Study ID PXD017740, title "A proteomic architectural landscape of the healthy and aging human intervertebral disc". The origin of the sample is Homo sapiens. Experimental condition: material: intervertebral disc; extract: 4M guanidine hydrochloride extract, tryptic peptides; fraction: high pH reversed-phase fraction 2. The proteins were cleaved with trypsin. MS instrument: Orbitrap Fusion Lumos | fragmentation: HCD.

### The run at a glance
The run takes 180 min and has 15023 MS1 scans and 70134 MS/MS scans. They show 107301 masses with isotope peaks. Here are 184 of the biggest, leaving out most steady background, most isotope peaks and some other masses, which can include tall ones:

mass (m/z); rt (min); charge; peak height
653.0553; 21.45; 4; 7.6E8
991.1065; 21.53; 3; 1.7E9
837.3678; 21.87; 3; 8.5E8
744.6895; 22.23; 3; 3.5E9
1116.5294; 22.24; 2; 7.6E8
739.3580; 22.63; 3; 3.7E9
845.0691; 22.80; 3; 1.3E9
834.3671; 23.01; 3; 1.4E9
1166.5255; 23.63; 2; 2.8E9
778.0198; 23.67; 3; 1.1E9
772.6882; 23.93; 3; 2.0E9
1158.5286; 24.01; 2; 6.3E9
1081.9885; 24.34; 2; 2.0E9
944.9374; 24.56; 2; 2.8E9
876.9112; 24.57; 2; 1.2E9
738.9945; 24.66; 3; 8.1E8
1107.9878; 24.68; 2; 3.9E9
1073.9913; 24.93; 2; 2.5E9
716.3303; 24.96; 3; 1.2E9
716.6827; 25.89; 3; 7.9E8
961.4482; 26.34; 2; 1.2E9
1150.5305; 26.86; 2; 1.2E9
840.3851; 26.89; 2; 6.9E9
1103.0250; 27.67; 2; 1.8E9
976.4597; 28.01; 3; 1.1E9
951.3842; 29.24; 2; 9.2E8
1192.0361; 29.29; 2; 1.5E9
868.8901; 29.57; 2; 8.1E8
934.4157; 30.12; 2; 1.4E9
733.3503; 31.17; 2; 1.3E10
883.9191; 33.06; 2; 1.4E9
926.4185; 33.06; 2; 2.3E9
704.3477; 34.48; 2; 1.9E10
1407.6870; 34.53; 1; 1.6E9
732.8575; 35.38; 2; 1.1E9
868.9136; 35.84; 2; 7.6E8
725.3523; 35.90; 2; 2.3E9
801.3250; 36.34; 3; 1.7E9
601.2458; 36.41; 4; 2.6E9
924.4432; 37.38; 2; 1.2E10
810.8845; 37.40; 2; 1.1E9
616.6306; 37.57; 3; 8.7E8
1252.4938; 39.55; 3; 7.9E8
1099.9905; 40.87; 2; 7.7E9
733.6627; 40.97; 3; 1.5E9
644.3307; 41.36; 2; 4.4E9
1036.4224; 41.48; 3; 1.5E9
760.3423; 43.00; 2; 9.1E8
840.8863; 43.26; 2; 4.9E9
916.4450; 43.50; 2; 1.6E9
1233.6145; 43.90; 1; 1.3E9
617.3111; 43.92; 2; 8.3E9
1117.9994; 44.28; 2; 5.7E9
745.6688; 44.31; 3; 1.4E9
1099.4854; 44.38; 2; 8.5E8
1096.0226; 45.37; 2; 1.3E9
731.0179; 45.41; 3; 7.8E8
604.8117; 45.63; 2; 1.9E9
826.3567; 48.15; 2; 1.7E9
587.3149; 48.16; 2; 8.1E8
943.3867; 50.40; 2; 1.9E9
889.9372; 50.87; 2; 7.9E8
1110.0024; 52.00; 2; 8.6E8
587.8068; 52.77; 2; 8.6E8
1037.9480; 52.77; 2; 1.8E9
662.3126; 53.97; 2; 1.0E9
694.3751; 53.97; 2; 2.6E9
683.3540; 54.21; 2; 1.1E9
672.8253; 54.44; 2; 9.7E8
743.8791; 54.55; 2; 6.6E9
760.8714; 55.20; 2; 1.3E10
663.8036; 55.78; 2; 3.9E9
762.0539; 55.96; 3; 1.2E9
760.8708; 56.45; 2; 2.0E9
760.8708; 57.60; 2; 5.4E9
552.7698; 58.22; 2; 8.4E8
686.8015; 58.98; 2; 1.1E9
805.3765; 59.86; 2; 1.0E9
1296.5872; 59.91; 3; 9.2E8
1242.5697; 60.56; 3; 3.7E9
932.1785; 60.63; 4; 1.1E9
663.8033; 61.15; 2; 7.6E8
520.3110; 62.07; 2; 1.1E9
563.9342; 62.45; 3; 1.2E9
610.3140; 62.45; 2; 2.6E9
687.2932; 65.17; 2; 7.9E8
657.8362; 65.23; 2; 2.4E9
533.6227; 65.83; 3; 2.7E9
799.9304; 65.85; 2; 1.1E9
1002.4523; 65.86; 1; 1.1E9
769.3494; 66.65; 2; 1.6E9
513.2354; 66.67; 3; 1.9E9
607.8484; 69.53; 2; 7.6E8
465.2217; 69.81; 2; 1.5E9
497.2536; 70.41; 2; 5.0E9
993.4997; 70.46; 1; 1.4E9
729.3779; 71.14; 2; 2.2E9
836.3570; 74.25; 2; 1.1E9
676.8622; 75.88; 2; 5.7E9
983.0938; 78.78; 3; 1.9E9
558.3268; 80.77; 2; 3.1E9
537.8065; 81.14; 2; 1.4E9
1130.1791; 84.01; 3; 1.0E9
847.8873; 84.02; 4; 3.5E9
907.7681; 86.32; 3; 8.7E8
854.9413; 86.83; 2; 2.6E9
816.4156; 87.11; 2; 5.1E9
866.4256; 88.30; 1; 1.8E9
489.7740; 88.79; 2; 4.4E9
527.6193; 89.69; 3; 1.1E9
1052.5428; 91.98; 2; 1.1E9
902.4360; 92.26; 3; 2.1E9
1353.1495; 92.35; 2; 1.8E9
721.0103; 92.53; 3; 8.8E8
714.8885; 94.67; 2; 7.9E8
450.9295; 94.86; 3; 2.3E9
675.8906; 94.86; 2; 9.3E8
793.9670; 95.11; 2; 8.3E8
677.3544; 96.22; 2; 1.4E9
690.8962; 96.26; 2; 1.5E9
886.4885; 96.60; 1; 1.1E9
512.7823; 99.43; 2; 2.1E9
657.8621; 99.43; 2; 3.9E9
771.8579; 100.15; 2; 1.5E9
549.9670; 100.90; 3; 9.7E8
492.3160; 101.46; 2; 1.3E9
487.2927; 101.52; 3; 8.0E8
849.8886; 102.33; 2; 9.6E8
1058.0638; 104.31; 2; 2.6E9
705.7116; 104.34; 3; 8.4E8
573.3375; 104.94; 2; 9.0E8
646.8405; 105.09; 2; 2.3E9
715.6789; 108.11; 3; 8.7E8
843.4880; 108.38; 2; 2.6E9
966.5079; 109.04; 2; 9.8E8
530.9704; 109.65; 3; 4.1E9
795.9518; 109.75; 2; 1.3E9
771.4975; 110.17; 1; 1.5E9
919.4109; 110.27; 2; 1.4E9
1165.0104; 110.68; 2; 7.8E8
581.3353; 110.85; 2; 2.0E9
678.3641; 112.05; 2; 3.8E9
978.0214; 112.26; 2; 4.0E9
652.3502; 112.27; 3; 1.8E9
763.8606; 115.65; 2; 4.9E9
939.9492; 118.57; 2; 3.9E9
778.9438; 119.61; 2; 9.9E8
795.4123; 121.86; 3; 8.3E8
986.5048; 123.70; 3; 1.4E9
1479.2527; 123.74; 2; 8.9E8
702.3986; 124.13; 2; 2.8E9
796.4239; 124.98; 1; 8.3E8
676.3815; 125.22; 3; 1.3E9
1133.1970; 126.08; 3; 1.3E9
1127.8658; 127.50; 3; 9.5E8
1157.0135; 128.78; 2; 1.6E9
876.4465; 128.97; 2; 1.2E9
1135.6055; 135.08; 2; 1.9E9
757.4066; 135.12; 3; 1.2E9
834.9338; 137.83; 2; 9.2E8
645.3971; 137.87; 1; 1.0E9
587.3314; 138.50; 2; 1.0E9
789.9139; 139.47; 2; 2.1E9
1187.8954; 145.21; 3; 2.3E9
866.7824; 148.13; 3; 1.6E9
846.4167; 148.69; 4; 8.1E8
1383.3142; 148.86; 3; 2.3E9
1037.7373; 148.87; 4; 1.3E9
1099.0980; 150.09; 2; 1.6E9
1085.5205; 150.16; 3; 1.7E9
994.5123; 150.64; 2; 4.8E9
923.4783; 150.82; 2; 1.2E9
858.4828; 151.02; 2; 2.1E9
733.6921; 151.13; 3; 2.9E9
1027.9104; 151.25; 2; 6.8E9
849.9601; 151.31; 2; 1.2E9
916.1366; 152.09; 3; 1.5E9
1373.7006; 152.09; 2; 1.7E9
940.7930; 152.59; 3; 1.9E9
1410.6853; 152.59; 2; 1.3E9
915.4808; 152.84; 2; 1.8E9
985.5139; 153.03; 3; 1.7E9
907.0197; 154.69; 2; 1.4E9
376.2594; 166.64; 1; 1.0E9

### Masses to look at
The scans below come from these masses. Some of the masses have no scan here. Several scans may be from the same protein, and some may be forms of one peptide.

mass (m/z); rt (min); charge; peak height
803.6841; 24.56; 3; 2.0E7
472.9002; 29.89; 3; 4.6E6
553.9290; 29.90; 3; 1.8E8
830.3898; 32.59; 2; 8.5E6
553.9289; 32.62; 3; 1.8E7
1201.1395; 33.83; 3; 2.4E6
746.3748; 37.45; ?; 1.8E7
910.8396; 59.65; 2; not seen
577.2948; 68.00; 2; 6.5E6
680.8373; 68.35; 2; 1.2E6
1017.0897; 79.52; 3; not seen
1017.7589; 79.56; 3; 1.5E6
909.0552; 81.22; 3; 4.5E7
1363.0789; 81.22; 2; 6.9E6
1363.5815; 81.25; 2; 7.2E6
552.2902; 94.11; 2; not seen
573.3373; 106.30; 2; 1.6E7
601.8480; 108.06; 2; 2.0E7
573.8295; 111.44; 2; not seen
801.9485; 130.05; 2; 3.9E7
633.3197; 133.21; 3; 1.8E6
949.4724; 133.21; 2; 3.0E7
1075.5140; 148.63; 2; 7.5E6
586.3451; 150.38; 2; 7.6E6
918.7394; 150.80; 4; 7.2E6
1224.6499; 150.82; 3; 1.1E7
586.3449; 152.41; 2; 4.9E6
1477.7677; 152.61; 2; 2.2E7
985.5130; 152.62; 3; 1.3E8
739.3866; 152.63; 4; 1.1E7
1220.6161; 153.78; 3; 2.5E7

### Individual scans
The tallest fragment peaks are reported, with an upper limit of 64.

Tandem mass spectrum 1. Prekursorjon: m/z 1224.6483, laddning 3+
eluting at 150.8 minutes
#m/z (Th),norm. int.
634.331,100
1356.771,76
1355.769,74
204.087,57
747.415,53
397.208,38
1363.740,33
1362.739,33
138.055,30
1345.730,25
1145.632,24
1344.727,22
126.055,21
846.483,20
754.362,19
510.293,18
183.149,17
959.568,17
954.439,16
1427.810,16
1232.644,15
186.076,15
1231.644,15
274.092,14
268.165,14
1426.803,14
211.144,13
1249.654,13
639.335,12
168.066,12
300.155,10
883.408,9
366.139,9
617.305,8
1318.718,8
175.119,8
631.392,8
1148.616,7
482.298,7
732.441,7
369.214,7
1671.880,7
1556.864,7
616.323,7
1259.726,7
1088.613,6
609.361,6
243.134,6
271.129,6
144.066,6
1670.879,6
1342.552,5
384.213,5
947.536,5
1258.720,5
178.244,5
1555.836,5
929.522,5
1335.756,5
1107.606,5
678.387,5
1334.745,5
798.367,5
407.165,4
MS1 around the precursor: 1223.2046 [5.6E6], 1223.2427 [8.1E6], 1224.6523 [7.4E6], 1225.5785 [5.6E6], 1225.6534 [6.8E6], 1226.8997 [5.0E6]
Suggested sequence: APVILHTSQSNTIPLGELEDEAPLGELVLPSGAFR picked at isotope +1, high
Protein: Cartilage intermediate layer protein 2 (CILP2, Q8IUL8)
Fragment matches: 634.331 is y(6); 1356.771 is y(13) 13C; 1355.769 is y(13); 747.415 is y(7); 397.208 is int(PLGE); 1363.740 is b(13) 13C; 1362.739 is b(13); 1345.730 is b(13)-H2O 13C; 1145.632 is y(11); 1344.727 is b(13)-H2O; 846.483 is y(8); 510.293 is int(PLGEL); 183.149 is int(IP-CO); 959.568 is y(9); 1427.810 is y(14) 13C; 1232.644 is b(12)-H2O 13C; 1231.644 is b(12)-H2O; 268.165 is b(3); 1426.803 is y(14); 211.144 is int(IP); 1249.654 is b(12); 639.335 is int(PLGELE); 300.155 is int(LGE); 617.305 is y(6)-NH3; 175.119 is y(1); 631.392 is b(6); 1148.616 is b(11); 732.441 is b(7); 1671.880 is y(16) 13C; 616.323 is y(6)-H2O; 1259.726 is y(12) 13C; 1088.613 is y(10); 609.361 is int(PLGELV); 243.134 is int(EL); 1670.879 is y(16); 947.536 is b(9); 1258.720 is y(12); 1555.836 is y(15); 929.522 is b(9)-H2O; 1335.756 is a(13) 13C; 678.387 is y(13)++; 1334.745 is a(13)

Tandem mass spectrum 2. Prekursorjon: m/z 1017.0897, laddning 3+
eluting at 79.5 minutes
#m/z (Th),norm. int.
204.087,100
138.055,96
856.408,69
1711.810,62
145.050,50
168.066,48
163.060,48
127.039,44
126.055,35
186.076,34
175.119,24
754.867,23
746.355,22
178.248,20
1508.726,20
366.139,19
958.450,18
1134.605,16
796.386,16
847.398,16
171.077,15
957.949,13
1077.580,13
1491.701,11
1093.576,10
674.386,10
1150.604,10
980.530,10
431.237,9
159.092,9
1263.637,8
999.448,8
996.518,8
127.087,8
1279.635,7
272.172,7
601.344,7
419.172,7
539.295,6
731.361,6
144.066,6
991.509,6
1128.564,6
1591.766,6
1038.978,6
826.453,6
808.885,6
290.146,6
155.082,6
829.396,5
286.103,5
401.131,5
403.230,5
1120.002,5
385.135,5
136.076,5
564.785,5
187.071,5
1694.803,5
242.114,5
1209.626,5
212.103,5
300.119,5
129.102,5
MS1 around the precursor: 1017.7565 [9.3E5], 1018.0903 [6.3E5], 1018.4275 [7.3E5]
Suggested sequence: YSWFHN[Glycan:HexNAc2Hex7]GTLLDR, fairly high
Protein: Cartilage intermediate layer protein 2 (CILP2, Q8IUL8)
Fragment matches: 204.087 is oxonium HexNAc; 138.055 is oxonium HexNAc fragment; 856.408 is Y1++; 1711.810 is Y1; 168.066 is oxonium HexNAc-2H2O; 186.076 is oxonium HexNAc-H2O; 175.119 is y(1); 754.867 is Y0++; 1508.726 is Y0; 366.139 is oxonium HexHexNAc; 958.450 is Y2++ 13C; 957.949 is Y2++; 674.386 is y(6); 159.092 is immonium W; 419.172 is b(3)-H2O; 144.066 is oxonium HexNAc fragment; 1038.978 is Y3++; 290.146 is y(2); 403.230 is y(3); 1120.002 is Y4++; 136.076 is immonium Y

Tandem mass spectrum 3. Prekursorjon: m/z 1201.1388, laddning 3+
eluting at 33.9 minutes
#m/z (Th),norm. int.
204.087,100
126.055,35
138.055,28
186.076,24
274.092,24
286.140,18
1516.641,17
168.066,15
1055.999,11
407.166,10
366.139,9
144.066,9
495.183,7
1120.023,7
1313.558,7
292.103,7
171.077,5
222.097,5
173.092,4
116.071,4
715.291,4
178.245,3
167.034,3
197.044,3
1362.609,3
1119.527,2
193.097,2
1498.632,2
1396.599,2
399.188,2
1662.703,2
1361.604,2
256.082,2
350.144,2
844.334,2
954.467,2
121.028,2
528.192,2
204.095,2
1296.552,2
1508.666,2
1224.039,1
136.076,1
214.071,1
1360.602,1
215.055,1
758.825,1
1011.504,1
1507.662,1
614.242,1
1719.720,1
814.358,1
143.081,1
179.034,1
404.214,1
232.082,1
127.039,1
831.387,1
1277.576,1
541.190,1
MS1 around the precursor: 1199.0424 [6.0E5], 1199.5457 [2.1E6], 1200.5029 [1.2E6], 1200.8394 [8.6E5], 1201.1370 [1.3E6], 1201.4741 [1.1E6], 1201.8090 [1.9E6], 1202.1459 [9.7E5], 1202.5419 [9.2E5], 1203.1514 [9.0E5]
Suggested sequence: EAGQNVTFC[Carbamidomethyl]C[Carbamidomethyl]K carrying about 2288 Da of N-glycan of unsettled composition, fairly high
Protein: Cartilage intermediate layer protein 2 (CILP2, Q8IUL8)
Fragment matches: 204.087 is oxonium HexNAc; 138.055 is oxonium HexNAc fragment; 186.076 is oxonium HexNAc-H2O; 274.092 is oxonium NeuAc-H2O; 1516.641 is Y1; 168.066 is oxonium HexNAc-2H2O; 366.139 is oxonium HexHexNAc; 144.066 is oxonium HexNAc fragment; 1313.558 is Y0; 292.103 is oxonium NeuAc; 173.092 is a(2); 715.291 is y(5); 1662.703 is Y1+Fuc; 528.192 is oxonium Hex2HexNAc; 758.825 is Y1++; 614.242 is y(4); 1719.720 is Y2; 814.358 is y(6)

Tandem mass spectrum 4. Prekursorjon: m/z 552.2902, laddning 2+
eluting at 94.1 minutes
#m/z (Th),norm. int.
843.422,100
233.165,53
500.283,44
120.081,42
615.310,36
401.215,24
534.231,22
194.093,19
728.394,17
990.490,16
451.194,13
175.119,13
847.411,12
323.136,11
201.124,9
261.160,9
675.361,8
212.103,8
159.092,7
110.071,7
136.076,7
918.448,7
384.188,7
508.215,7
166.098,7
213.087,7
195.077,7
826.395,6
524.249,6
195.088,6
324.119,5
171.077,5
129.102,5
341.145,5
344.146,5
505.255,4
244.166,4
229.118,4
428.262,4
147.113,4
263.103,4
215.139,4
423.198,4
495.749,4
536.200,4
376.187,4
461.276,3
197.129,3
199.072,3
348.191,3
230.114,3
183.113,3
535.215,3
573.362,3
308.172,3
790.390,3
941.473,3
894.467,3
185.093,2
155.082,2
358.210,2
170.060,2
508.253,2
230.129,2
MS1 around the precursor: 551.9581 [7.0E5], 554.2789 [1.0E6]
Suggested sequence: LFN[Deamidated]LDVPER, high
Protein: Cartilage intermediate layer protein 2 (CILP2, Q8IUL8)
Fragment matches: 843.422 is y(7); 233.165 is a(2); 500.283 is y(4); 120.081 is immonium F; 615.310 is y(5); 401.215 is y(3); 728.394 is y(6); 990.490 is y(8); 175.119 is y(1); 201.124 is int(N[Deamidated]L-CO); 261.160 is b(2); 384.188 is y(3)-NH3; 826.395 is y(7)-NH3; 344.146 is int(N[Deamidated]LD); 229.118 is int(N[Deamidated]L); 263.103 is int(FN[Deamidated]); 495.749 is y(8)++; 376.187 is b(3); 197.129 is int(VP); 348.191 is a(3)

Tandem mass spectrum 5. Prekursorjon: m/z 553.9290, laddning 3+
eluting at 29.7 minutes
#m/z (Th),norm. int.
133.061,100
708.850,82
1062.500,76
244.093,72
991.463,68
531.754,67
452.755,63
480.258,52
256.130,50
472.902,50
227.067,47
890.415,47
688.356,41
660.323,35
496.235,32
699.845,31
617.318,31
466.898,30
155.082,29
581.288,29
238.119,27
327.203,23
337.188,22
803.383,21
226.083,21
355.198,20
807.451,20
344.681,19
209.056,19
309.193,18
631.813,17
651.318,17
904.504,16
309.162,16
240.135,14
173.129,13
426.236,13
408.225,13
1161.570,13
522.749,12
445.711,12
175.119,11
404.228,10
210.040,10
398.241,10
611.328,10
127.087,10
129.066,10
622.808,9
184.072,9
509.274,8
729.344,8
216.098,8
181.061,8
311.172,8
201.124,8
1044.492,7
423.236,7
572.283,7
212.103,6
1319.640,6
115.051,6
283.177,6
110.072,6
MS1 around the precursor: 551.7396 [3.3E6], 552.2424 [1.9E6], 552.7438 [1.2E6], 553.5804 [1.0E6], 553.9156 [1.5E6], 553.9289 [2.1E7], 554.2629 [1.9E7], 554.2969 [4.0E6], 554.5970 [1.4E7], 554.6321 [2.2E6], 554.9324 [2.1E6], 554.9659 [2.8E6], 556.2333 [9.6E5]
Suggested sequence: DQPGTVATSDAHGTFR, high
Protein: Cartilage intermediate layer protein 2 (CILP2, Q8IUL8)
Fragment matches: 708.850 is y(14)++; 1062.500 is y(10); 244.093 is b(2); 991.463 is y(9); 531.754 is y(10)++; 480.258 is y(4); 256.130 is int(PGT); 472.902 is y(14)+++; 227.067 is b(2)-NH3; 890.415 is y(8); 688.356 is y(6); 660.323 is y(13)++; 496.235 is y(9)++; 699.845 is y(14)-H2O++; 617.318 is y(5); 155.082 is int(PG); 581.288 is y(11)++; 238.119 is int(PGT-H2O); 803.383 is y(7); 226.083 is b(2)-H2O; 355.198 is int(PGTV); 344.681 is y(6)++; 631.813 is y(12)++; 651.318 is b(7)-H2O; 309.162 is y(5)++; 173.129 is int(TV-CO); 426.236 is int(PGTVA); 1161.570 is y(11); 522.749 is y(10)-H2O++; 445.711 is y(8)++; 175.119 is y(1); 127.087 is int(PG-CO); 622.808 is y(12)-H2O++; 216.098 is a(2); 201.124 is int(TV); 1044.492 is y(10)-H2O; 423.236 is y(3); 572.283 is y(11)-H2O++; 1319.640 is y(13); 110.072 is immonium H

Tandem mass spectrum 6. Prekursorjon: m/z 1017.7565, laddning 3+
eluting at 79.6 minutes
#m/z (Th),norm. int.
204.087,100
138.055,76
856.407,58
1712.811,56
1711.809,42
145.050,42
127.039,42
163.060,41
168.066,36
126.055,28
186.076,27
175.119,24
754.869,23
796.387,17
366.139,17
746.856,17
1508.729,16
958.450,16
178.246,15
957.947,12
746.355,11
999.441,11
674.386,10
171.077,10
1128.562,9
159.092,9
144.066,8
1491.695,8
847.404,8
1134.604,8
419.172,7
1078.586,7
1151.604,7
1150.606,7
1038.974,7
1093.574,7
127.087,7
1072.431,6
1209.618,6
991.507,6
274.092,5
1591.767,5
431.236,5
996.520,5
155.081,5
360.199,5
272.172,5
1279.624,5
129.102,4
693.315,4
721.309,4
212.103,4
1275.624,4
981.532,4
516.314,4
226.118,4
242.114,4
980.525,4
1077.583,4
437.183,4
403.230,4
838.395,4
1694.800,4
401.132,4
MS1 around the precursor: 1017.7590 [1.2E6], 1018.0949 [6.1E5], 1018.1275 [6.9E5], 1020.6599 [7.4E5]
Suggested sequence: YSWFHN[Glycan:HexNAc2Hex7]GTLLDR picked at isotope +2, fairly high
Protein: Cartilage intermediate layer protein 2 (CILP2, Q8IUL8)
Fragment matches: 204.087 is oxonium HexNAc; 138.055 is oxonium HexNAc fragment; 856.407 is Y1++; 1712.811 is Y1 13C; 1711.809 is Y1; 168.066 is oxonium HexNAc-2H2O; 186.076 is oxonium HexNAc-H2O; 175.119 is y(1); 754.869 is Y0++; 366.139 is oxonium HexHexNAc; 1508.729 is Y0; 958.450 is Y2++ 13C; 957.947 is Y2++; 674.386 is y(6); 159.092 is immonium W; 144.066 is oxonium HexNAc fragment; 419.172 is b(3)-H2O; 1038.974 is Y3++; 693.315 is a(5); 721.309 is b(5); 516.314 is y(4); 437.183 is b(3); 403.230 is y(3)

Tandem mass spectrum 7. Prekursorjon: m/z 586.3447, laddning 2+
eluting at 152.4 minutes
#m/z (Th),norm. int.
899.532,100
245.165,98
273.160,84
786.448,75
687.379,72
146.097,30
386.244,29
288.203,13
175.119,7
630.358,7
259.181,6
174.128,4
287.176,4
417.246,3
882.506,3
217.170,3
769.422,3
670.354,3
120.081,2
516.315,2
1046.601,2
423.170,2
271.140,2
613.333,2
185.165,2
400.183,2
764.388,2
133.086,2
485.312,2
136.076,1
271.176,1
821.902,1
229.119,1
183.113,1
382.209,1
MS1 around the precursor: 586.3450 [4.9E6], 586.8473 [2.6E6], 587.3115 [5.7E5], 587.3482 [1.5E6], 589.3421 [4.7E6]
Suggested sequence: [Delta:H(2)C(2)]-VFLVGNVEIR, fairly high
Protein: Cartilage intermediate layer protein 2 (CILP2, Q8IUL8)
Fragment matches: 899.532 is y(8); 245.165 is a(2); 273.160 is b(2); 786.448 is y(7); 687.379 is y(6); 386.244 is b(3); 288.203 is y(2); 175.119 is y(1); 630.358 is y(5); 417.246 is y(3); 882.506 is y(8)-NH3; 769.422 is y(7)-NH3; 670.354 is y(6)-NH3; 120.081 is immonium F; 516.315 is y(4); 1046.601 is y(9); 271.140 is int(VGN); 613.333 is y(5)-NH3; 400.183 is int(GNVE); 485.312 is b(4); 271.176 is y(2)-NH3; 229.119 is int(VE)

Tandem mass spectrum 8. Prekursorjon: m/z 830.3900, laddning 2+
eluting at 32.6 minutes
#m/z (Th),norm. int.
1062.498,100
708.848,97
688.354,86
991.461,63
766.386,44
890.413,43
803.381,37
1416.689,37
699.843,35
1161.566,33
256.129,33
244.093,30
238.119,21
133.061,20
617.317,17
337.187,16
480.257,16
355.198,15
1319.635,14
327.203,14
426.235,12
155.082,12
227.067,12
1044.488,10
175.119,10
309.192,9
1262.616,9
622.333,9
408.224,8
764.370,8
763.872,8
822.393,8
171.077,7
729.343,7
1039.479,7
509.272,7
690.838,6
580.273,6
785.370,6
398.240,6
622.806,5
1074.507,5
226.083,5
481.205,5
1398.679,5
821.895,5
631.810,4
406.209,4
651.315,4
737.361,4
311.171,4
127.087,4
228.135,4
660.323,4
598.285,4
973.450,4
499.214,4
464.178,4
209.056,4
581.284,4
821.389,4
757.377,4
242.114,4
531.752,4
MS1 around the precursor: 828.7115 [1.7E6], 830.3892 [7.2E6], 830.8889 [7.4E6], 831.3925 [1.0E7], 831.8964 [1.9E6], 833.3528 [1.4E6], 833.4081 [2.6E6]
Same neutral mass as scan 5, at another charge, but 3 min later. Recurring here: scan 5's y(10), y(10)++, y(11), y(11)++, y(12)++, y(13), y(13)++ and y(14)++.
Suggested sequence: DQPGTVATSDAHGTFR, high
Protein: Cartilage intermediate layer protein 2 (CILP2, Q8IUL8)
Fragment matches: 1062.498 is y(10); 708.848 is y(14)++; 688.354 is y(6); 991.461 is y(9); 890.413 is y(8); 803.381 is y(7); 1416.689 is y(14); 699.843 is y(14)-H2O++; 1161.566 is y(11); 256.129 is int(PGT); 244.093 is b(2); 238.119 is int(PGT-H2O); 617.317 is y(5); 480.257 is y(4); 355.198 is int(PGTV); 1319.635 is y(13); 426.235 is int(PGTVA); 155.082 is int(PG); 227.067 is b(2)-NH3; 1044.488 is y(10)-H2O; 175.119 is y(1); 1262.616 is y(12); 764.370 is y(15)-NH3++; 763.872 is y(15)-H2O++; 822.393 is precursor-H2O++ 13C2; 580.273 is b(6)-H2O; 785.370 is y(7)-H2O; 622.806 is y(12)-H2O++; 226.083 is b(2)-H2O; 481.205 is b(5)-H2O; 1398.679 is y(14)-H2O; 821.895 is precursor-H2O++ 13C; 631.810 is y(12)++; 406.209 is y(3)-NH3; 651.315 is b(7)-H2O; 127.087 is int(PG-CO); 660.323 is y(13)++; 598.285 is b(6); 973.450 is y(9)-H2O; 499.214 is b(5); 581.284 is y(11)++; 821.389 is precursor-H2O++; 531.752 is y(10)++

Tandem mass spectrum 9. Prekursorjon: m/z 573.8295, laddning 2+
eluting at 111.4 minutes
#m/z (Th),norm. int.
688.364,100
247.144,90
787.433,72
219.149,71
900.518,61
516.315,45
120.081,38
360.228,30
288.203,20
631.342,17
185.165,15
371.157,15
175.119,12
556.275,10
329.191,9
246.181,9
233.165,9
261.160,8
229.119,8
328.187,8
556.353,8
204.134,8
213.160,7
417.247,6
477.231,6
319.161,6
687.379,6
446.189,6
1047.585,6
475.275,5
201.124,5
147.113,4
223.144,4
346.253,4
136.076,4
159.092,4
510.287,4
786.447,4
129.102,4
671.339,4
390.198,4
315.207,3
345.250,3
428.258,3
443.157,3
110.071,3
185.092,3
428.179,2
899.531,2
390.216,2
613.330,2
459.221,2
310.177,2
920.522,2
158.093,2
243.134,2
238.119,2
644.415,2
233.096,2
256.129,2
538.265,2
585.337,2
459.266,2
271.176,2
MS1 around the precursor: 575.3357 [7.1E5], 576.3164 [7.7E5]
Compared with scan 7, the neutral mass is about 25.03 Da lighter. Shared peaks include scan 7's y(1), y(2) and y(3).
Suggested sequence: VFLVGN[Deamidated]VEIR, high
Protein: Cartilage intermediate layer protein 2 (CILP2, Q8IUL8)
Fragment matches: 688.364 is y(6); 247.144 is b(2); 787.433 is y(7); 219.149 is a(2); 900.518 is y(8); 516.315 is b(5); 120.081 is immonium F; 360.228 is b(3); 288.203 is y(2); 631.342 is b(6); 185.165 is int(LV-CO); 175.119 is y(1); 233.165 is int(FL-CO); 261.160 is int(FL); 229.119 is int(VE); 213.160 is int(LV); 417.247 is y(3); 1047.585 is y(9); 201.124 is int(VE-CO); 671.339 is y(6)-NH3; 613.330 is b(6)-H2O; 158.093 is y(1)-NH3; 243.134 is int(EI); 271.176 is y(2)-NH3

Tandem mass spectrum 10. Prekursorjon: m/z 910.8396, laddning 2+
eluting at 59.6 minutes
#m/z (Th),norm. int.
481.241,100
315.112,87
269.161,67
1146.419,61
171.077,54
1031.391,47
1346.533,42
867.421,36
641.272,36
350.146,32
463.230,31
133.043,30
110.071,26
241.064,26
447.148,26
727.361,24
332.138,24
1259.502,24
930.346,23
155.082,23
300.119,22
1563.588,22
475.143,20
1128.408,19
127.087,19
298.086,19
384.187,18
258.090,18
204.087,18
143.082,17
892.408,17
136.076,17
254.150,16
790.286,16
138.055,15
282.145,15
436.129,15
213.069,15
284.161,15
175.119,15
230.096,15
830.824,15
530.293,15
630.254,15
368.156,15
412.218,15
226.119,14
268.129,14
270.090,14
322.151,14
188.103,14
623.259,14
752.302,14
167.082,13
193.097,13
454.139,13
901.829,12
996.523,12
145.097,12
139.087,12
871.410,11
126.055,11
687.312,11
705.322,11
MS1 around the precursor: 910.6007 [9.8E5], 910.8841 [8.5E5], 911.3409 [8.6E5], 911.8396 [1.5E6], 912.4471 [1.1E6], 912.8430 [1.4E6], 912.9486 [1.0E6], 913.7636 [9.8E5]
Suggested sequence: C[Carbamidomethyl]PGC[Carbamidomethyl]SLDTC[Carbamidomethyl]EC[Carbamidomethyl]PDHI, high
Protein: Cartilage intermediate layer protein 2 (CILP2, Q8IUL8)
Fragment matches: 481.241 is y(4); 315.112 is b(3); 269.161 is y(2); 1146.419 is y(9); 1031.391 is y(8); 1346.533 is y(11); 641.272 is y(5); 350.146 is int(PDH); 463.230 is y(4)-H2O; 133.043 is a(1); 110.071 is immonium H; 447.148 is a(4); 1259.502 is y(10); 930.346 is y(7); 155.082 is int(PG); 1563.588 is y(13); 475.143 is b(4); 1128.408 is y(9)-H2O; 127.087 is int(PG-CO); 384.187 is y(3); 258.090 is b(2); 790.286 is b(7); 230.096 is a(2); 830.824 is y(14)++; 630.254 is y(10)++; 623.259 is y(5)-H2O; 752.302 is y(6)-H2O; 901.829 is precursor-H2O++

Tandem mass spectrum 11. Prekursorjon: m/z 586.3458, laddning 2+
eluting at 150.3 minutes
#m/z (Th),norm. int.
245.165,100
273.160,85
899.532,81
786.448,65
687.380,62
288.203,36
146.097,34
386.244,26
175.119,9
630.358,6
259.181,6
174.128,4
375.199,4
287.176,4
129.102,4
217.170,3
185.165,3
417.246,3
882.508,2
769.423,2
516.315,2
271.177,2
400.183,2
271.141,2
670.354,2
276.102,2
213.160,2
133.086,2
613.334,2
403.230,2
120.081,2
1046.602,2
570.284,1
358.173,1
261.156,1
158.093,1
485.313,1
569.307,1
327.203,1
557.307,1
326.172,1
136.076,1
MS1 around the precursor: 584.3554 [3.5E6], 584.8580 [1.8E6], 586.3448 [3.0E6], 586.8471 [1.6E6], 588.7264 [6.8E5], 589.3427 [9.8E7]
Same precursor as scan 7, but 2 min earlier. Recurring here: that scan's y(2), y(3), y(4), y(5), y(6), y(7), y(8) and y(9).
Suggested sequence: [Delta:H(2)C(2)]-VFLVGNVEIR, fairly high
Protein: Cartilage intermediate layer protein 2 (CILP2, Q8IUL8)
Fragment matches: 245.165 is a(2); 273.160 is b(2); 899.532 is y(8); 786.448 is y(7); 687.380 is y(6); 288.203 is y(2); 386.244 is b(3); 175.119 is y(1); 630.358 is y(5); 185.165 is int(LV-CO); 417.246 is y(3); 882.508 is y(8)-NH3; 769.423 is y(7)-NH3; 516.315 is y(4); 271.177 is y(2)-NH3; 400.183 is int(GNVE); 271.141 is int(VGN); 670.354 is y(6)-NH3; 213.160 is int(LV); 613.334 is y(5)-NH3; 120.081 is immonium F; 1046.602 is y(9); 158.093 is y(1)-NH3; 485.313 is b(4)

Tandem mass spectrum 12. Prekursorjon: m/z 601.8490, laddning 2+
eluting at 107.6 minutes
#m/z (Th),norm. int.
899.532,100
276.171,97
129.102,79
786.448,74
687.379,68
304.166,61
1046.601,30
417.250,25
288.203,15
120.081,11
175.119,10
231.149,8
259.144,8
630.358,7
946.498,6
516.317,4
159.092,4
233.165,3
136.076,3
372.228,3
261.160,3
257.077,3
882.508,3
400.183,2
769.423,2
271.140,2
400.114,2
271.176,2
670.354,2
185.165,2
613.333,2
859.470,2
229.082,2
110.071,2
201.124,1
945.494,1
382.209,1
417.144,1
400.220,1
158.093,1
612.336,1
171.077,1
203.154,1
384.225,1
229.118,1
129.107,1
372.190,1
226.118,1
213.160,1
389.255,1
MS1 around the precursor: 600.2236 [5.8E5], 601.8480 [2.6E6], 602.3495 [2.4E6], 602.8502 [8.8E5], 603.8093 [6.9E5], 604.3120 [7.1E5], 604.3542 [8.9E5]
Relative to scan 11, this peptide measures about 31.01 Da heavier. Shared peaks include that scan's y(1), y(2), y(5), y(8) and y(9). Moved by the same mass: scan 11's b(2) to 304.166, b(3) to 417.250, b(4) to 516.317.
Suggested sequence: [Carbamidomethyl]-VFLVGNVEIR, fairly high
Protein: Cartilage intermediate layer protein 2 (CILP2, Q8IUL8)
Fragment matches: 899.532 is y(8); 276.171 is a(2); 129.102 is a(1); 786.448 is b(7); 687.379 is b(6); 304.166 is b(2); 1046.601 is y(9); 417.250 is b(3); 288.203 is y(2); 120.081 is immonium F; 175.119 is y(1); 630.358 is y(5); 516.317 is b(4); 233.165 is int(FL-CO); 261.160 is int(FL); 882.508 is y(8)-NH3; 400.183 is int(GNVE); 769.423 is b(7)-NH3; 271.140 is int(VGN); 271.176 is y(2)-NH3; 670.354 is b(6)-NH3; 185.165 is int(LV-CO); 613.333 is y(5)-NH3; 201.124 is int(VE-CO); 400.220 is y(3)-NH3; 158.093 is y(1)-NH3; 384.225 is int(LVGN); 229.118 is int(VE); 213.160 is int(LV); 389.255 is a(3)

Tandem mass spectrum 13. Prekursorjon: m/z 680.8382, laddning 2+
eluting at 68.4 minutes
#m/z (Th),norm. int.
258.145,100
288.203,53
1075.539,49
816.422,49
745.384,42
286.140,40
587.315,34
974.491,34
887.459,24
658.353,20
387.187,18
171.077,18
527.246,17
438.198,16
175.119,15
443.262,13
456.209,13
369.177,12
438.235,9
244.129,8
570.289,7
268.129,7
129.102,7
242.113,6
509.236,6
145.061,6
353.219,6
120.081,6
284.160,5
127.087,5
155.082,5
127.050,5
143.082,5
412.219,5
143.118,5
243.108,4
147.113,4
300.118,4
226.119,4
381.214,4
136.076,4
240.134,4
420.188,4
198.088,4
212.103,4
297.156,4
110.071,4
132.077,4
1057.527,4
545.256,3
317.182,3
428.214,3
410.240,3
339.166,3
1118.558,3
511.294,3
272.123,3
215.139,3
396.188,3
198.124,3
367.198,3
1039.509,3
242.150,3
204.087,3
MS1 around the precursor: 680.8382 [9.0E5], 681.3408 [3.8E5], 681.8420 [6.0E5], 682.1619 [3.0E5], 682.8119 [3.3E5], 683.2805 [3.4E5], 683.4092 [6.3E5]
Suggested sequence: [Carbamidomethyl]-DLTSAASAPSDLR, low / D[Carbamidomethyl]LTSAASAPSDLR, very low
Protein: Cartilage intermediate layer protein 2 (CILP2, Q8IUL8), if the peptide is right
Fragment matches, taking the likeliest candidate: 258.145 is a(2); 288.203 is y(2); 1075.539 is y(11); 816.422 is y(8); 745.384 is y(7); 286.140 is b(2); 587.315 is y(5); 974.491 is y(10); 887.459 is y(9); 658.353 is y(6); 387.187 is b(3); 527.246 is b(5)-H2O; 175.119 is y(1); 456.209 is b(4)-H2O; 369.177 is b(3)-H2O; 570.289 is y(5)-NH3; 268.129 is b(2)-H2O; 145.061 is a(1); 143.082 is int(AA); 300.118 is int(PSD); 1057.527 is y(11)-H2O; 545.256 is b(5); 215.139 is int(LT)

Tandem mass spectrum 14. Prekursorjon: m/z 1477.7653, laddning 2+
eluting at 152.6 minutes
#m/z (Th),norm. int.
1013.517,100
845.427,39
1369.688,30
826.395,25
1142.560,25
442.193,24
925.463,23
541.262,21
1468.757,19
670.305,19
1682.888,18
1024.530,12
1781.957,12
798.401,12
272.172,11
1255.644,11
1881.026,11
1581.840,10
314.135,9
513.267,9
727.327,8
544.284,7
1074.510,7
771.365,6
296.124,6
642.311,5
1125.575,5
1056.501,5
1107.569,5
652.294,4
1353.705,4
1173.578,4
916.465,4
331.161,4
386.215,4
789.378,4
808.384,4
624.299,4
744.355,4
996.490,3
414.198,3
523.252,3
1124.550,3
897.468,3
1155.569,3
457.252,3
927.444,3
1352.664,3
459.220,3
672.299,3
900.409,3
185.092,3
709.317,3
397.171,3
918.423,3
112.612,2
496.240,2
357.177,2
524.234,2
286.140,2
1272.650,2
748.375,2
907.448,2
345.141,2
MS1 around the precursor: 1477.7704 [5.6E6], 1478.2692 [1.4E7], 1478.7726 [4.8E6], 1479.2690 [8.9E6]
Suggested sequence: FTPSEQVEGVVVTLVNLEPAPGFSANPR, high
Protein: Cartilage intermediate layer protein 2 (CILP2, Q8IUL8)
Fragment matches: 1013.517 is y(10); 845.427 is y(8); 1369.688 is y(13); 1142.560 is y(11); 442.193 is int(PSEQ); 541.262 is int(PSEQV); 1468.757 is y(14); 670.305 is int(PSEQVE); 1682.888 is y(16); 1781.957 is y(17); 272.172 is y(2); 1255.644 is y(12); 1881.026 is y(18); 1581.840 is y(15); 314.135 is int(PSE); 544.284 is y(5); 1074.510 is b(10); 771.365 is b(7)-H2O; 296.124 is int(PSE-H2O); 1056.501 is b(10)-H2O; 1353.705 is y(26)++; 1173.578 is b(11); 916.465 is y(9); 386.215 is y(3); 789.378 is b(7); 996.490 is y(10)-NH3; 414.198 is int(QVEG); 1124.550 is y(11)-H2O; 1155.569 is b(11)-H2O; 457.252 is y(4); 1352.664 is y(13)-NH3; 672.299 is b(6)-H2O; 900.409 is b(8)-H2O; 185.092 is int(PS); 918.423 is b(8); 357.177 is int(EQV); 286.140 is int(TPS); 1272.650 is b(12); 748.375 is y(7); 345.141 is int(SEQ)

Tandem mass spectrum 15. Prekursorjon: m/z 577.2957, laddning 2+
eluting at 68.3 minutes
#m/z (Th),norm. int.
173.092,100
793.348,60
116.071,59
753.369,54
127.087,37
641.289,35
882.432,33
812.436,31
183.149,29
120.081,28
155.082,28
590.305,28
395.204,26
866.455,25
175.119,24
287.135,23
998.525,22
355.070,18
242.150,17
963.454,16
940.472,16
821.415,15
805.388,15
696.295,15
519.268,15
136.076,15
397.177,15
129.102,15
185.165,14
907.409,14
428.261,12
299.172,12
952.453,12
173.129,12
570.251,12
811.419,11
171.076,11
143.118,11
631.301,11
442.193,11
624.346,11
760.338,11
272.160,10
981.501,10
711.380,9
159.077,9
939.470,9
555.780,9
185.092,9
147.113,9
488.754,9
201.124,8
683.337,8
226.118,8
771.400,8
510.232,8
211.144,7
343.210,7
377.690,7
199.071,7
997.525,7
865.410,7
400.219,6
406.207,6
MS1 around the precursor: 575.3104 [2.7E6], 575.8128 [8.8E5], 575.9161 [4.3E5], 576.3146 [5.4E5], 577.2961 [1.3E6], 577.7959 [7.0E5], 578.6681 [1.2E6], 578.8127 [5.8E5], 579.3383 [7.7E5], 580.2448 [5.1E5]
Suggested sequence: APGSAEQLQVGP, high
Protein: Cartilage intermediate layer protein 2 (CILP2, Q8IUL8)
Fragment matches: 173.092 is y(2); 116.071 is y(1); 641.289 is b(7); 882.432 is b(9); 155.082 is y(2)-H2O; 570.251 is int(PGSAEQ); 442.193 is int(PGSAE); 272.160 is y(3); 981.501 is b(10); 226.118 is b(3); 865.410 is b(9)-NH3; 400.219 is y(4)

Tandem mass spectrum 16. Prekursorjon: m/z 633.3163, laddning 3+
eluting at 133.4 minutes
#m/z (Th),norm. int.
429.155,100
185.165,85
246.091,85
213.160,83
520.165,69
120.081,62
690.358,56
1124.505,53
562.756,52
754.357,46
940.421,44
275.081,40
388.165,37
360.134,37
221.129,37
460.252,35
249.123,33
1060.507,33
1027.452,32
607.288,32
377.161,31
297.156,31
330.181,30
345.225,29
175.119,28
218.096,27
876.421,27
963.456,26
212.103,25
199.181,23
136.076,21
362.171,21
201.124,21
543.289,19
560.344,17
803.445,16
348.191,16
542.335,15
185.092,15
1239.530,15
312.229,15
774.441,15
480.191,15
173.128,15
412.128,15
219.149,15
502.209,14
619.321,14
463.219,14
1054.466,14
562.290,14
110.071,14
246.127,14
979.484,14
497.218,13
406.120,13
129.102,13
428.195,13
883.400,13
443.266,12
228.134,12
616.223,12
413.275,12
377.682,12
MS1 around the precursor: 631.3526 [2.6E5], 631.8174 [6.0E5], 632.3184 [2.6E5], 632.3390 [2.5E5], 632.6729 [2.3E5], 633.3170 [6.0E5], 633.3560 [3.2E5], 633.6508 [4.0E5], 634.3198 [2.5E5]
Suggested sequence: LVVTFVDPSGEFM[Oxidation]DAVR, high
Protein: Cartilage intermediate layer protein 2 (CILP2, Q8IUL8)
Fragment matches: 185.165 is a(2); 213.160 is b(2); 120.081 is immonium F; 690.358 is y(6)-CH4SO; 1124.505 is y(10); 562.756 is y(10)++; 754.357 is y(6); 940.421 is y(8); 460.252 is y(4); 1060.507 is y(10)-CH4SO; 1027.452 is y(9); 607.288 is y(5); 330.181 is int(VTF-H2O); 345.225 is y(3); 175.119 is y(1); 876.421 is y(8)-CH4SO; 963.456 is y(9)-CH4SO; 362.171 is int(FVD); 543.289 is y(5)-CH4SO; 560.344 is b(5); 348.191 is int(VTF); 542.335 is b(5)-H2O; 1239.530 is y(11); 312.229 is b(3); 774.441 is b(7); 463.219 is int(TFVD); 883.400 is y(7); 413.275 is b(4); 377.682 is y(6)++

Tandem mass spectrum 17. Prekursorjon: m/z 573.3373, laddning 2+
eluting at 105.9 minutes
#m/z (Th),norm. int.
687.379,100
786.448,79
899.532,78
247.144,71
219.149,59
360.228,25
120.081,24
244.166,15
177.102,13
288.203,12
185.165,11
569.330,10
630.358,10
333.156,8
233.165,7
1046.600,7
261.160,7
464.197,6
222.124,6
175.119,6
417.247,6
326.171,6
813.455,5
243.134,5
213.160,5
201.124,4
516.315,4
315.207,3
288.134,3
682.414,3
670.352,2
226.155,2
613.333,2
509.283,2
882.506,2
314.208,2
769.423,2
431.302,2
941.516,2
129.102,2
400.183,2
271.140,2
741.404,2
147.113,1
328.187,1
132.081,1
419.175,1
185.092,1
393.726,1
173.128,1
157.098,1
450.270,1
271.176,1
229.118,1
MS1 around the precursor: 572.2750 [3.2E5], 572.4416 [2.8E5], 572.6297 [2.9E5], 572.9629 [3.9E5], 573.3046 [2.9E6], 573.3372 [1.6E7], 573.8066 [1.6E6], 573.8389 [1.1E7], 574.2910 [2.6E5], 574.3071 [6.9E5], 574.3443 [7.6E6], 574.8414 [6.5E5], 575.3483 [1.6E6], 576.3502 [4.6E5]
Compared with scan 12, this peptide measures about 57.02 Da lighter. Shared peaks include that scan's y(1), y(2), y(8) and y(9). Shifted by that mass: scan 12's b(2) to 247.144, b(3) to 360.228, b(6) to 630.358.
Suggested sequence: VFLVGNVEIR, high
Protein: Cartilage intermediate layer protein 2 (CILP2, Q8IUL8)
Fragment matches: 687.379 is y(6); 786.448 is y(7); 899.532 is y(8); 247.144 is b(2); 219.149 is a(2); 360.228 is b(3); 120.081 is immonium F; 288.203 is y(2); 185.165 is int(LV-CO); 630.358 is b(6); 233.165 is int(FL-CO); 1046.600 is y(9); 261.160 is int(FL); 175.119 is y(1); 417.247 is y(3); 243.134 is int(EI); 213.160 is int(LV); 201.124 is int(VE-CO); 516.315 is b(5); 670.352 is y(6)-NH3; 613.333 is b(6)-NH3; 882.506 is y(8)-NH3; 769.423 is y(7)-NH3; 129.102 is int(VG-CO); 400.183 is int(GNVE); 271.140 is int(VGN); 393.726 is y(7)++; 157.098 is int(VG); 450.270 is y(8)++; 271.176 is y(2)-NH3; 229.118 is int(VE)

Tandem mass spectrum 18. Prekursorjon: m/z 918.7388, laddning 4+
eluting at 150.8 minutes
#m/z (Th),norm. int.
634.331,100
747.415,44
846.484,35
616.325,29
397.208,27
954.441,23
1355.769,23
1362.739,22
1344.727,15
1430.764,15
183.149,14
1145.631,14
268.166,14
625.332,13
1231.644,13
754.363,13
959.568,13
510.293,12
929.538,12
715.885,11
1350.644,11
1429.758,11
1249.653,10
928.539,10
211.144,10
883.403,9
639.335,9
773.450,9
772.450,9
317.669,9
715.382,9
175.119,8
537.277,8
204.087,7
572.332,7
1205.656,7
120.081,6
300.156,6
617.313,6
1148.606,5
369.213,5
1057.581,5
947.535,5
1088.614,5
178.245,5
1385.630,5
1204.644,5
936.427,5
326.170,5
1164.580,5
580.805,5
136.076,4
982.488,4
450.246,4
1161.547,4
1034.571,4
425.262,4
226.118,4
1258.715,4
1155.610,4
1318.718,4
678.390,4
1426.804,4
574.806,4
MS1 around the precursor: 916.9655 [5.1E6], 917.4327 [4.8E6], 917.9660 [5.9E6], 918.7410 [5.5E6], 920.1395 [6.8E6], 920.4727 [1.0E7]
Suggested sequence: APVILHTSQSNTIPLGELEDEAPLGELVLPSGAFR picked at isotope +1, high
Protein: Cartilage intermediate layer protein 2 (CILP2, Q8IUL8)
Fragment matches: 634.331 is y(6); 747.415 is y(7); 846.484 is y(8); 616.325 is y(6)-H2O; 397.208 is int(PLGE); 1355.769 is y(13); 1362.739 is b(13); 1344.727 is b(13)-H2O; 183.149 is int(IP-CO); 1145.631 is y(11); 268.166 is b(3); 625.332 is b(12)++; 1231.644 is b(12)-H2O; 959.568 is y(9); 510.293 is int(PLGEL); 1249.653 is b(12); 211.144 is int(IP); 639.335 is int(PLGELE); 317.669 is y(6)++; 175.119 is y(1); 537.277 is y(5); 120.081 is immonium F; 300.156 is int(LGE); 1148.606 is b(11); 947.535 is b(9); 1088.614 is y(10); 450.246 is y(4); 1034.571 is b(10); 1258.715 is y(12); 678.390 is y(13)++; 1426.804 is y(14); 574.806 is b(11)++

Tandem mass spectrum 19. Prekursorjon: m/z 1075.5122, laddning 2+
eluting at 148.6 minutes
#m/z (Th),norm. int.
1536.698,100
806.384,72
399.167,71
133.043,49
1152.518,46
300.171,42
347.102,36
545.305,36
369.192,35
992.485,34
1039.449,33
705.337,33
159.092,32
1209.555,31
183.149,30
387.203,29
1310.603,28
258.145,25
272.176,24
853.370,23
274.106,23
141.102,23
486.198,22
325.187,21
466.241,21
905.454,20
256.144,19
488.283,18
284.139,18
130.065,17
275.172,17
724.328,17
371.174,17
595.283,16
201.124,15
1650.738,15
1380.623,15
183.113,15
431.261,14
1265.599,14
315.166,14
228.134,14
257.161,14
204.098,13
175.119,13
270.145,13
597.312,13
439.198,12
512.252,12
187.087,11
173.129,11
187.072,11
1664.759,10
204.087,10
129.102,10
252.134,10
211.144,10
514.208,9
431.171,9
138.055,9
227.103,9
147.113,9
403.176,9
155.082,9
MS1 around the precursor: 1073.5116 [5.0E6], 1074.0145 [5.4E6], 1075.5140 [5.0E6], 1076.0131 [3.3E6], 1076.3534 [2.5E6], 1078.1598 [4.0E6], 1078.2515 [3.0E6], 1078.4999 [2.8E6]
Suggested sequence: LWSLNPETGLWEEESGFR, high
Protein: Cartilage intermediate layer protein 2 (CILP2, Q8IUL8)
Fragment matches: 1536.698 is y(13); 300.171 is b(2); 369.192 is b(3)-H2O; 1039.449 is y(8); 159.092 is immonium W; 1209.555 is y(10); 387.203 is b(3); 1310.603 is y(11); 272.176 is a(2); 853.370 is y(7); 274.106 is int(ESG); 325.187 is int(LNP); 466.241 is y(4); 724.328 is y(6); 595.283 is y(5); 1650.738 is y(14); 315.166 is int(SLN); 175.119 is y(1)

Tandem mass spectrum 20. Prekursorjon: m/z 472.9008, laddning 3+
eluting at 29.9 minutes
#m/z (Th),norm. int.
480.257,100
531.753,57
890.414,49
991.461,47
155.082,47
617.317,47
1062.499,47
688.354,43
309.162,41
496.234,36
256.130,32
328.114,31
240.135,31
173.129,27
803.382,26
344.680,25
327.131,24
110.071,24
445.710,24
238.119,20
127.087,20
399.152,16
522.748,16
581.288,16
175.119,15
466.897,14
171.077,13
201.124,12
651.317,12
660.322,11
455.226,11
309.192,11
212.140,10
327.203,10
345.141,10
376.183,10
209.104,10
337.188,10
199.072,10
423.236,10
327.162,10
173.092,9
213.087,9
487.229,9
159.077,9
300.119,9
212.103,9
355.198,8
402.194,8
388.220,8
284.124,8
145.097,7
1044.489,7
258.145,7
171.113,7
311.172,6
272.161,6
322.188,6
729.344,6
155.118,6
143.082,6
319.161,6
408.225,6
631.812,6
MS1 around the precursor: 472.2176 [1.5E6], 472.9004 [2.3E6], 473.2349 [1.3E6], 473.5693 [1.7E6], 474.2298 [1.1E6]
Relative to scan 5, this peptide measures about 243.08 Da lighter. The two peak together, so the shorter may have broken off the longer in the ion source. Recurring here: scan 5's y(8)++, y(9), y(9)++, y(10), y(10)++, y(11)++, y(12)++ and y(13)++.
Suggested sequence: PGTVATSDAHGTFR, high
Protein: Cartilage intermediate layer protein 2 (CILP2, Q8IUL8)
Fragment matches: 480.257 is y(4); 531.753 is y(10)++; 890.414 is y(8); 991.461 is y(9); 155.082 is b(2); 617.317 is y(5); 1062.499 is y(10); 688.354 is y(6); 309.162 is y(5)++; 496.234 is y(9)++; 256.130 is b(3); 240.135 is int(GTV-H2O); 173.129 is int(TV-CO); 803.382 is y(7); 344.680 is y(6)++; 110.071 is immonium H; 445.710 is y(8)++; 238.119 is b(3)-H2O; 127.087 is a(2); 522.748 is y(10)-H2O++; 581.288 is y(11)++; 175.119 is y(1); 466.897 is precursor-H2O+++; 201.124 is int(TV); 651.317 is y(13)-H2O++; 660.322 is y(13)++; 327.203 is a(4); 209.104 is int(AH); 337.188 is b(4)-H2O; 423.236 is y(3); 173.092 is int(AT); 487.229 is y(9)-H2O++; 159.077 is int(GT); 355.198 is b(4); 402.194 is y(7)++; 145.097 is int(AT-CO); 1044.489 is y(10)-H2O; 258.145 is int(GTV); 171.113 is int(VA); 272.161 is int(TVA); 322.188 is y(2); 729.344 is b(8); 408.225 is b(5)-H2O; 631.812 is y(12)++

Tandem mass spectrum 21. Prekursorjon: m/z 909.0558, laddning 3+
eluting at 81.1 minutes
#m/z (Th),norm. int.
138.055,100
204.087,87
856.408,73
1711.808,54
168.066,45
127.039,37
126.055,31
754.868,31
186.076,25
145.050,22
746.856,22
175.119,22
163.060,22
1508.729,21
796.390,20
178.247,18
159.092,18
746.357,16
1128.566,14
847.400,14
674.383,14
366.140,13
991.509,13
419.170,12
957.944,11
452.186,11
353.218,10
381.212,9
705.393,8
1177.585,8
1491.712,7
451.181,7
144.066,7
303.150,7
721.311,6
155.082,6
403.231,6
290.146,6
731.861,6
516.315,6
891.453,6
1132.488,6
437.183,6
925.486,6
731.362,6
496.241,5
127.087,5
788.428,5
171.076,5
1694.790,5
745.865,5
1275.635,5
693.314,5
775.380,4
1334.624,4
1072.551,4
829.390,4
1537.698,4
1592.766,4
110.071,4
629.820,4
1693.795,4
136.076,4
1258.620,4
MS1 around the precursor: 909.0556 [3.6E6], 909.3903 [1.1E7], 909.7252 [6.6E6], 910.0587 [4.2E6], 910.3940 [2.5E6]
Suggested sequence: YSWFHN[Glycan:HexNAc2Hex5]GTLLDR, fairly high
Protein: Cartilage intermediate layer protein 2 (CILP2, Q8IUL8)
Fragment matches: 138.055 is oxonium HexNAc fragment; 204.087 is oxonium HexNAc; 856.408 is Y1++; 1711.808 is Y1; 168.066 is oxonium HexNAc-2H2O; 754.868 is Y0++; 186.076 is oxonium HexNAc-H2O; 175.119 is y(1); 1508.729 is Y0; 159.092 is immonium W; 674.383 is y(6); 366.140 is oxonium HexHexNAc; 419.170 is b(3)-H2O; 957.944 is Y2++; 144.066 is oxonium HexNAc fragment; 721.311 is b(5); 403.231 is y(3); 290.146 is y(2); 516.315 is y(4); 437.183 is b(3); 925.486 is y(8); 788.428 is y(7); 693.314 is a(5); 1334.624 is b(11); 1072.551 is y(9); 110.071 is immonium H; 629.820 is y(10)++; 136.076 is immonium Y

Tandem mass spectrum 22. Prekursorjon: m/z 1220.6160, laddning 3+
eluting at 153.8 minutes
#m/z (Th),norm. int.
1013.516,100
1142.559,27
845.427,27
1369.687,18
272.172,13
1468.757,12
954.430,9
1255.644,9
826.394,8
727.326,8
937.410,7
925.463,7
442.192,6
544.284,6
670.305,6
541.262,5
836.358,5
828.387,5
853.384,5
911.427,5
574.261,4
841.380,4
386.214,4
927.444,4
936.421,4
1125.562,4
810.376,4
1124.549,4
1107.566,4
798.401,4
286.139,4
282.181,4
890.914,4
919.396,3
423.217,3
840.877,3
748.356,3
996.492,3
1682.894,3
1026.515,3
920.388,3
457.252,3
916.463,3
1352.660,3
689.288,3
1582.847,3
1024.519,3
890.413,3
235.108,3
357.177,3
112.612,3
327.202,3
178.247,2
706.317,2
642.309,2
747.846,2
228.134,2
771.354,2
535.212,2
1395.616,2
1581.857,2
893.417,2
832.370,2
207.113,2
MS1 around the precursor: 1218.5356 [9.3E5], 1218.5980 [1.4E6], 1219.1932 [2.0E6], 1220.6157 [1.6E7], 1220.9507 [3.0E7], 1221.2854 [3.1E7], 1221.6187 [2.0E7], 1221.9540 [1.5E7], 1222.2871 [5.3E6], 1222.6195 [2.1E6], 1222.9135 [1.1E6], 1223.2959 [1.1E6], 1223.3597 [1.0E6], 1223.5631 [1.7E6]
Against scan 14, the neutral mass is about 705.31 Da heavier. Recurring here: scan 14's y(8), y(9), y(10), y(11), y(12), y(13), y(14) and y(16).
Suggested sequence: AYANDK[Carbamyl]FTPSEQVEGVVVTLVNLEPAPGFSANPR, fairly high
Protein: Cartilage intermediate layer protein 2 (CILP2, Q8IUL8)
Fragment matches: 1013.516 is y(10); 1142.559 is y(11); 845.427 is y(8); 1369.687 is y(13); 272.172 is y(2); 1468.757 is y(14); 954.430 is b(8); 1255.644 is y(12); 937.410 is b(8)-NH3; 442.192 is int(PSEQ); 544.284 is y(5); 670.305 is int(PSEQVE); 541.262 is int(PSEQV); 836.358 is b(7)-NH3; 853.384 is b(7); 574.261 is int(PGFSAN); 841.380 is b(15)++ 13C; 386.214 is y(3); 936.421 is b(8)-H2O; 1125.562 is y(11)-H2O 13C; 1124.549 is y(11)-H2O; 286.139 is int(TPS); 890.914 is b(16)++ 13C; 423.217 is y(8)++; 840.877 is b(15)++; 996.492 is y(10)-NH3; 1682.894 is y(16); 457.252 is y(4); 916.463 is y(9); 1352.660 is y(13)-NH3; 689.288 is b(6)-NH3; 890.413 is b(16)++; 235.108 is b(2); 357.177 is int(EQV); 327.202 is int(LVN); 706.317 is b(6); 747.846 is b(13)++; 228.134 is int(QV); 535.212 is b(5); 1395.616 is b(12); 832.370 is b(15)-NH3++; 207.113 is a(2)

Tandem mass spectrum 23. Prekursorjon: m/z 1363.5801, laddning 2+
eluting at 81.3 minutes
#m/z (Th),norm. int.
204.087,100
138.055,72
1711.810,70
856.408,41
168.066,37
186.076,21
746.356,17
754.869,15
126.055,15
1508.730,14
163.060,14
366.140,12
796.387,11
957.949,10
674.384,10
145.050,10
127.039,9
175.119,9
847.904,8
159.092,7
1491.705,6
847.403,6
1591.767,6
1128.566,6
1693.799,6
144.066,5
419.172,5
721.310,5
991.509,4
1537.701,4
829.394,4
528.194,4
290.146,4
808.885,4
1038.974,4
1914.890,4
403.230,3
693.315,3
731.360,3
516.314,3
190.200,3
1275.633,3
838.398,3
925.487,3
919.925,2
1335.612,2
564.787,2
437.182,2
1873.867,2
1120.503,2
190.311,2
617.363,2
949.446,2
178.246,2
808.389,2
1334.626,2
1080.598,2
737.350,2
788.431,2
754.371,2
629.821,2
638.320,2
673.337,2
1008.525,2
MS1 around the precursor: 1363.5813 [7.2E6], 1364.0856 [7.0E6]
Suggested sequence: YSWFHN[Glycan:HexNAc2Hex5]GTLLDR picked at isotope +1, fairly high
Protein: Cartilage intermediate layer protein 2 (CILP2, Q8IUL8)
Fragment matches: 204.087 is oxonium HexNAc; 138.055 is oxonium HexNAc fragment; 1711.810 is Y1; 856.408 is Y1++; 168.066 is oxonium HexNAc-2H2O; 186.076 is oxonium HexNAc-H2O; 754.869 is Y0++; 1508.730 is Y0; 366.140 is oxonium HexHexNAc; 957.949 is Y2++; 674.384 is y(6); 175.119 is y(1); 159.092 is immonium W; 144.066 is oxonium HexNAc fragment; 419.172 is b(3)-H2O; 721.310 is b(5); 528.194 is oxonium Hex2HexNAc; 290.146 is y(2); 1038.974 is Y3++; 1914.890 is Y2; 403.230 is y(3); 693.315 is a(5); 516.314 is y(4); 925.487 is y(8); 437.182 is b(3); 617.363 is y(5); 1334.626 is b(11); 788.431 is y(7); 629.821 is y(10)++; 673.337 is y(11)++

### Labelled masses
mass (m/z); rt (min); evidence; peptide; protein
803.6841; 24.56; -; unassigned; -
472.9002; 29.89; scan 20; PGTVATSDAHGTFR; CILP2
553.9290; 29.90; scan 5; DQPGTVATSDAHGTFR; CILP2
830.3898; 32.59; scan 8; DQPGTVATSDAHGTFR; CILP2
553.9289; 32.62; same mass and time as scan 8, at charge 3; DQPGTVATSDAHGTFR; CILP2
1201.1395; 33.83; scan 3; EAGQNVTFC[Carbamidomethyl]C[Carbamidomethyl]K with an N-glycan of about 2288 Da, composition not settled; CILP2
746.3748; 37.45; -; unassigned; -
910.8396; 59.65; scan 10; C[Carbamidomethyl]PGC[Carbamidomethyl]SLDTC[Carbamidomethyl]EC[Carbamidomethyl]PDHI; CILP2
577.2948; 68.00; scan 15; APGSAEQLQVGP; CILP2
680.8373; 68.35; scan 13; [Carbamidomethyl]-DLTSAASAPSDLR (only a guess); CILP2, if the peptide is right
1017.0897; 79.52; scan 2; YSWFHN[Glycan:HexNAc2Hex7]GTLLDR; CILP2
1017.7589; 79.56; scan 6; YSWFHN[Glycan:HexNAc2Hex7]GTLLDR picked at isotope +2; CILP2
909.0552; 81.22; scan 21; YSWFHN[Glycan:HexNAc2Hex5]GTLLDR; CILP2
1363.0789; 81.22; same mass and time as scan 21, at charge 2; YSWFHN[Glycan:HexNAc2Hex5]GTLLDR; CILP2
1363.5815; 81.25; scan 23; YSWFHN[Glycan:HexNAc2Hex5]GTLLDR picked at isotope +1; CILP2
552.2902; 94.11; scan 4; LFN[Deamidated]LDVPER; CILP2
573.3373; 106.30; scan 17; VFLVGNVEIR; CILP2
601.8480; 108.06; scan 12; [Carbamidomethyl]-VFLVGNVEIR; CILP2
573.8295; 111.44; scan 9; VFLVGN[Deamidated]VEIR; CILP2
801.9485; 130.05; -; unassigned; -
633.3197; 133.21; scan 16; LVVTFVDPSGEFM[Oxidation]DAVR; CILP2
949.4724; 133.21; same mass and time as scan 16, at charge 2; LVVTFVDPSGEFM[Oxidation]DAVR; CILP2
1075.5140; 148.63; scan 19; LWSLNPETGLWEEESGFR; CILP2
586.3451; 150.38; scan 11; [Delta:H(2)C(2)]-VFLVGNVEIR; CILP2
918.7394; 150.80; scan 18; APVILHTSQSNTIPLGELEDEAPLGELVLPSGAFR picked at isotope +1; CILP2
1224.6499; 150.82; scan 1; APVILHTSQSNTIPLGELEDEAPLGELVLPSGAFR picked at isotope +1; CILP2
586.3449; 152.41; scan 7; [Delta:H(2)C(2)]-VFLVGNVEIR; CILP2
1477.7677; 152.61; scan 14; FTPSEQVEGVVVTLVNLEPAPGFSANPR; CILP2
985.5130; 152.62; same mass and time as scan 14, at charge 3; FTPSEQVEGVVVTLVNLEPAPGFSANPR; CILP2
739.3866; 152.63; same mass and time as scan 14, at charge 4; FTPSEQVEGVVVTLVNLEPAPGFSANPR; CILP2
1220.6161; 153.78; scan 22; AYANDK[Carbamyl]FTPSEQVEGVVVTLVNLEPAPGFSANPR; CILP2

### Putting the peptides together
- Scans 1, 2, 3, 4, 5, 6, 7, 8, 9, 10, 11, 12, 14, 15, 16, 17, 18, 19, 20, 21, 22 and 23: 13 peptides of Cartilage intermediate layer protein 2 (CILP2, Q8IUL8). These scans cover residues 196-210, 232-247, 304-314, 324-335, 520-536, 558-592, 649-660, 681-698, 713-722, 726-734 and 743-776 of its 1156 residues. Scan 13 may belong here too.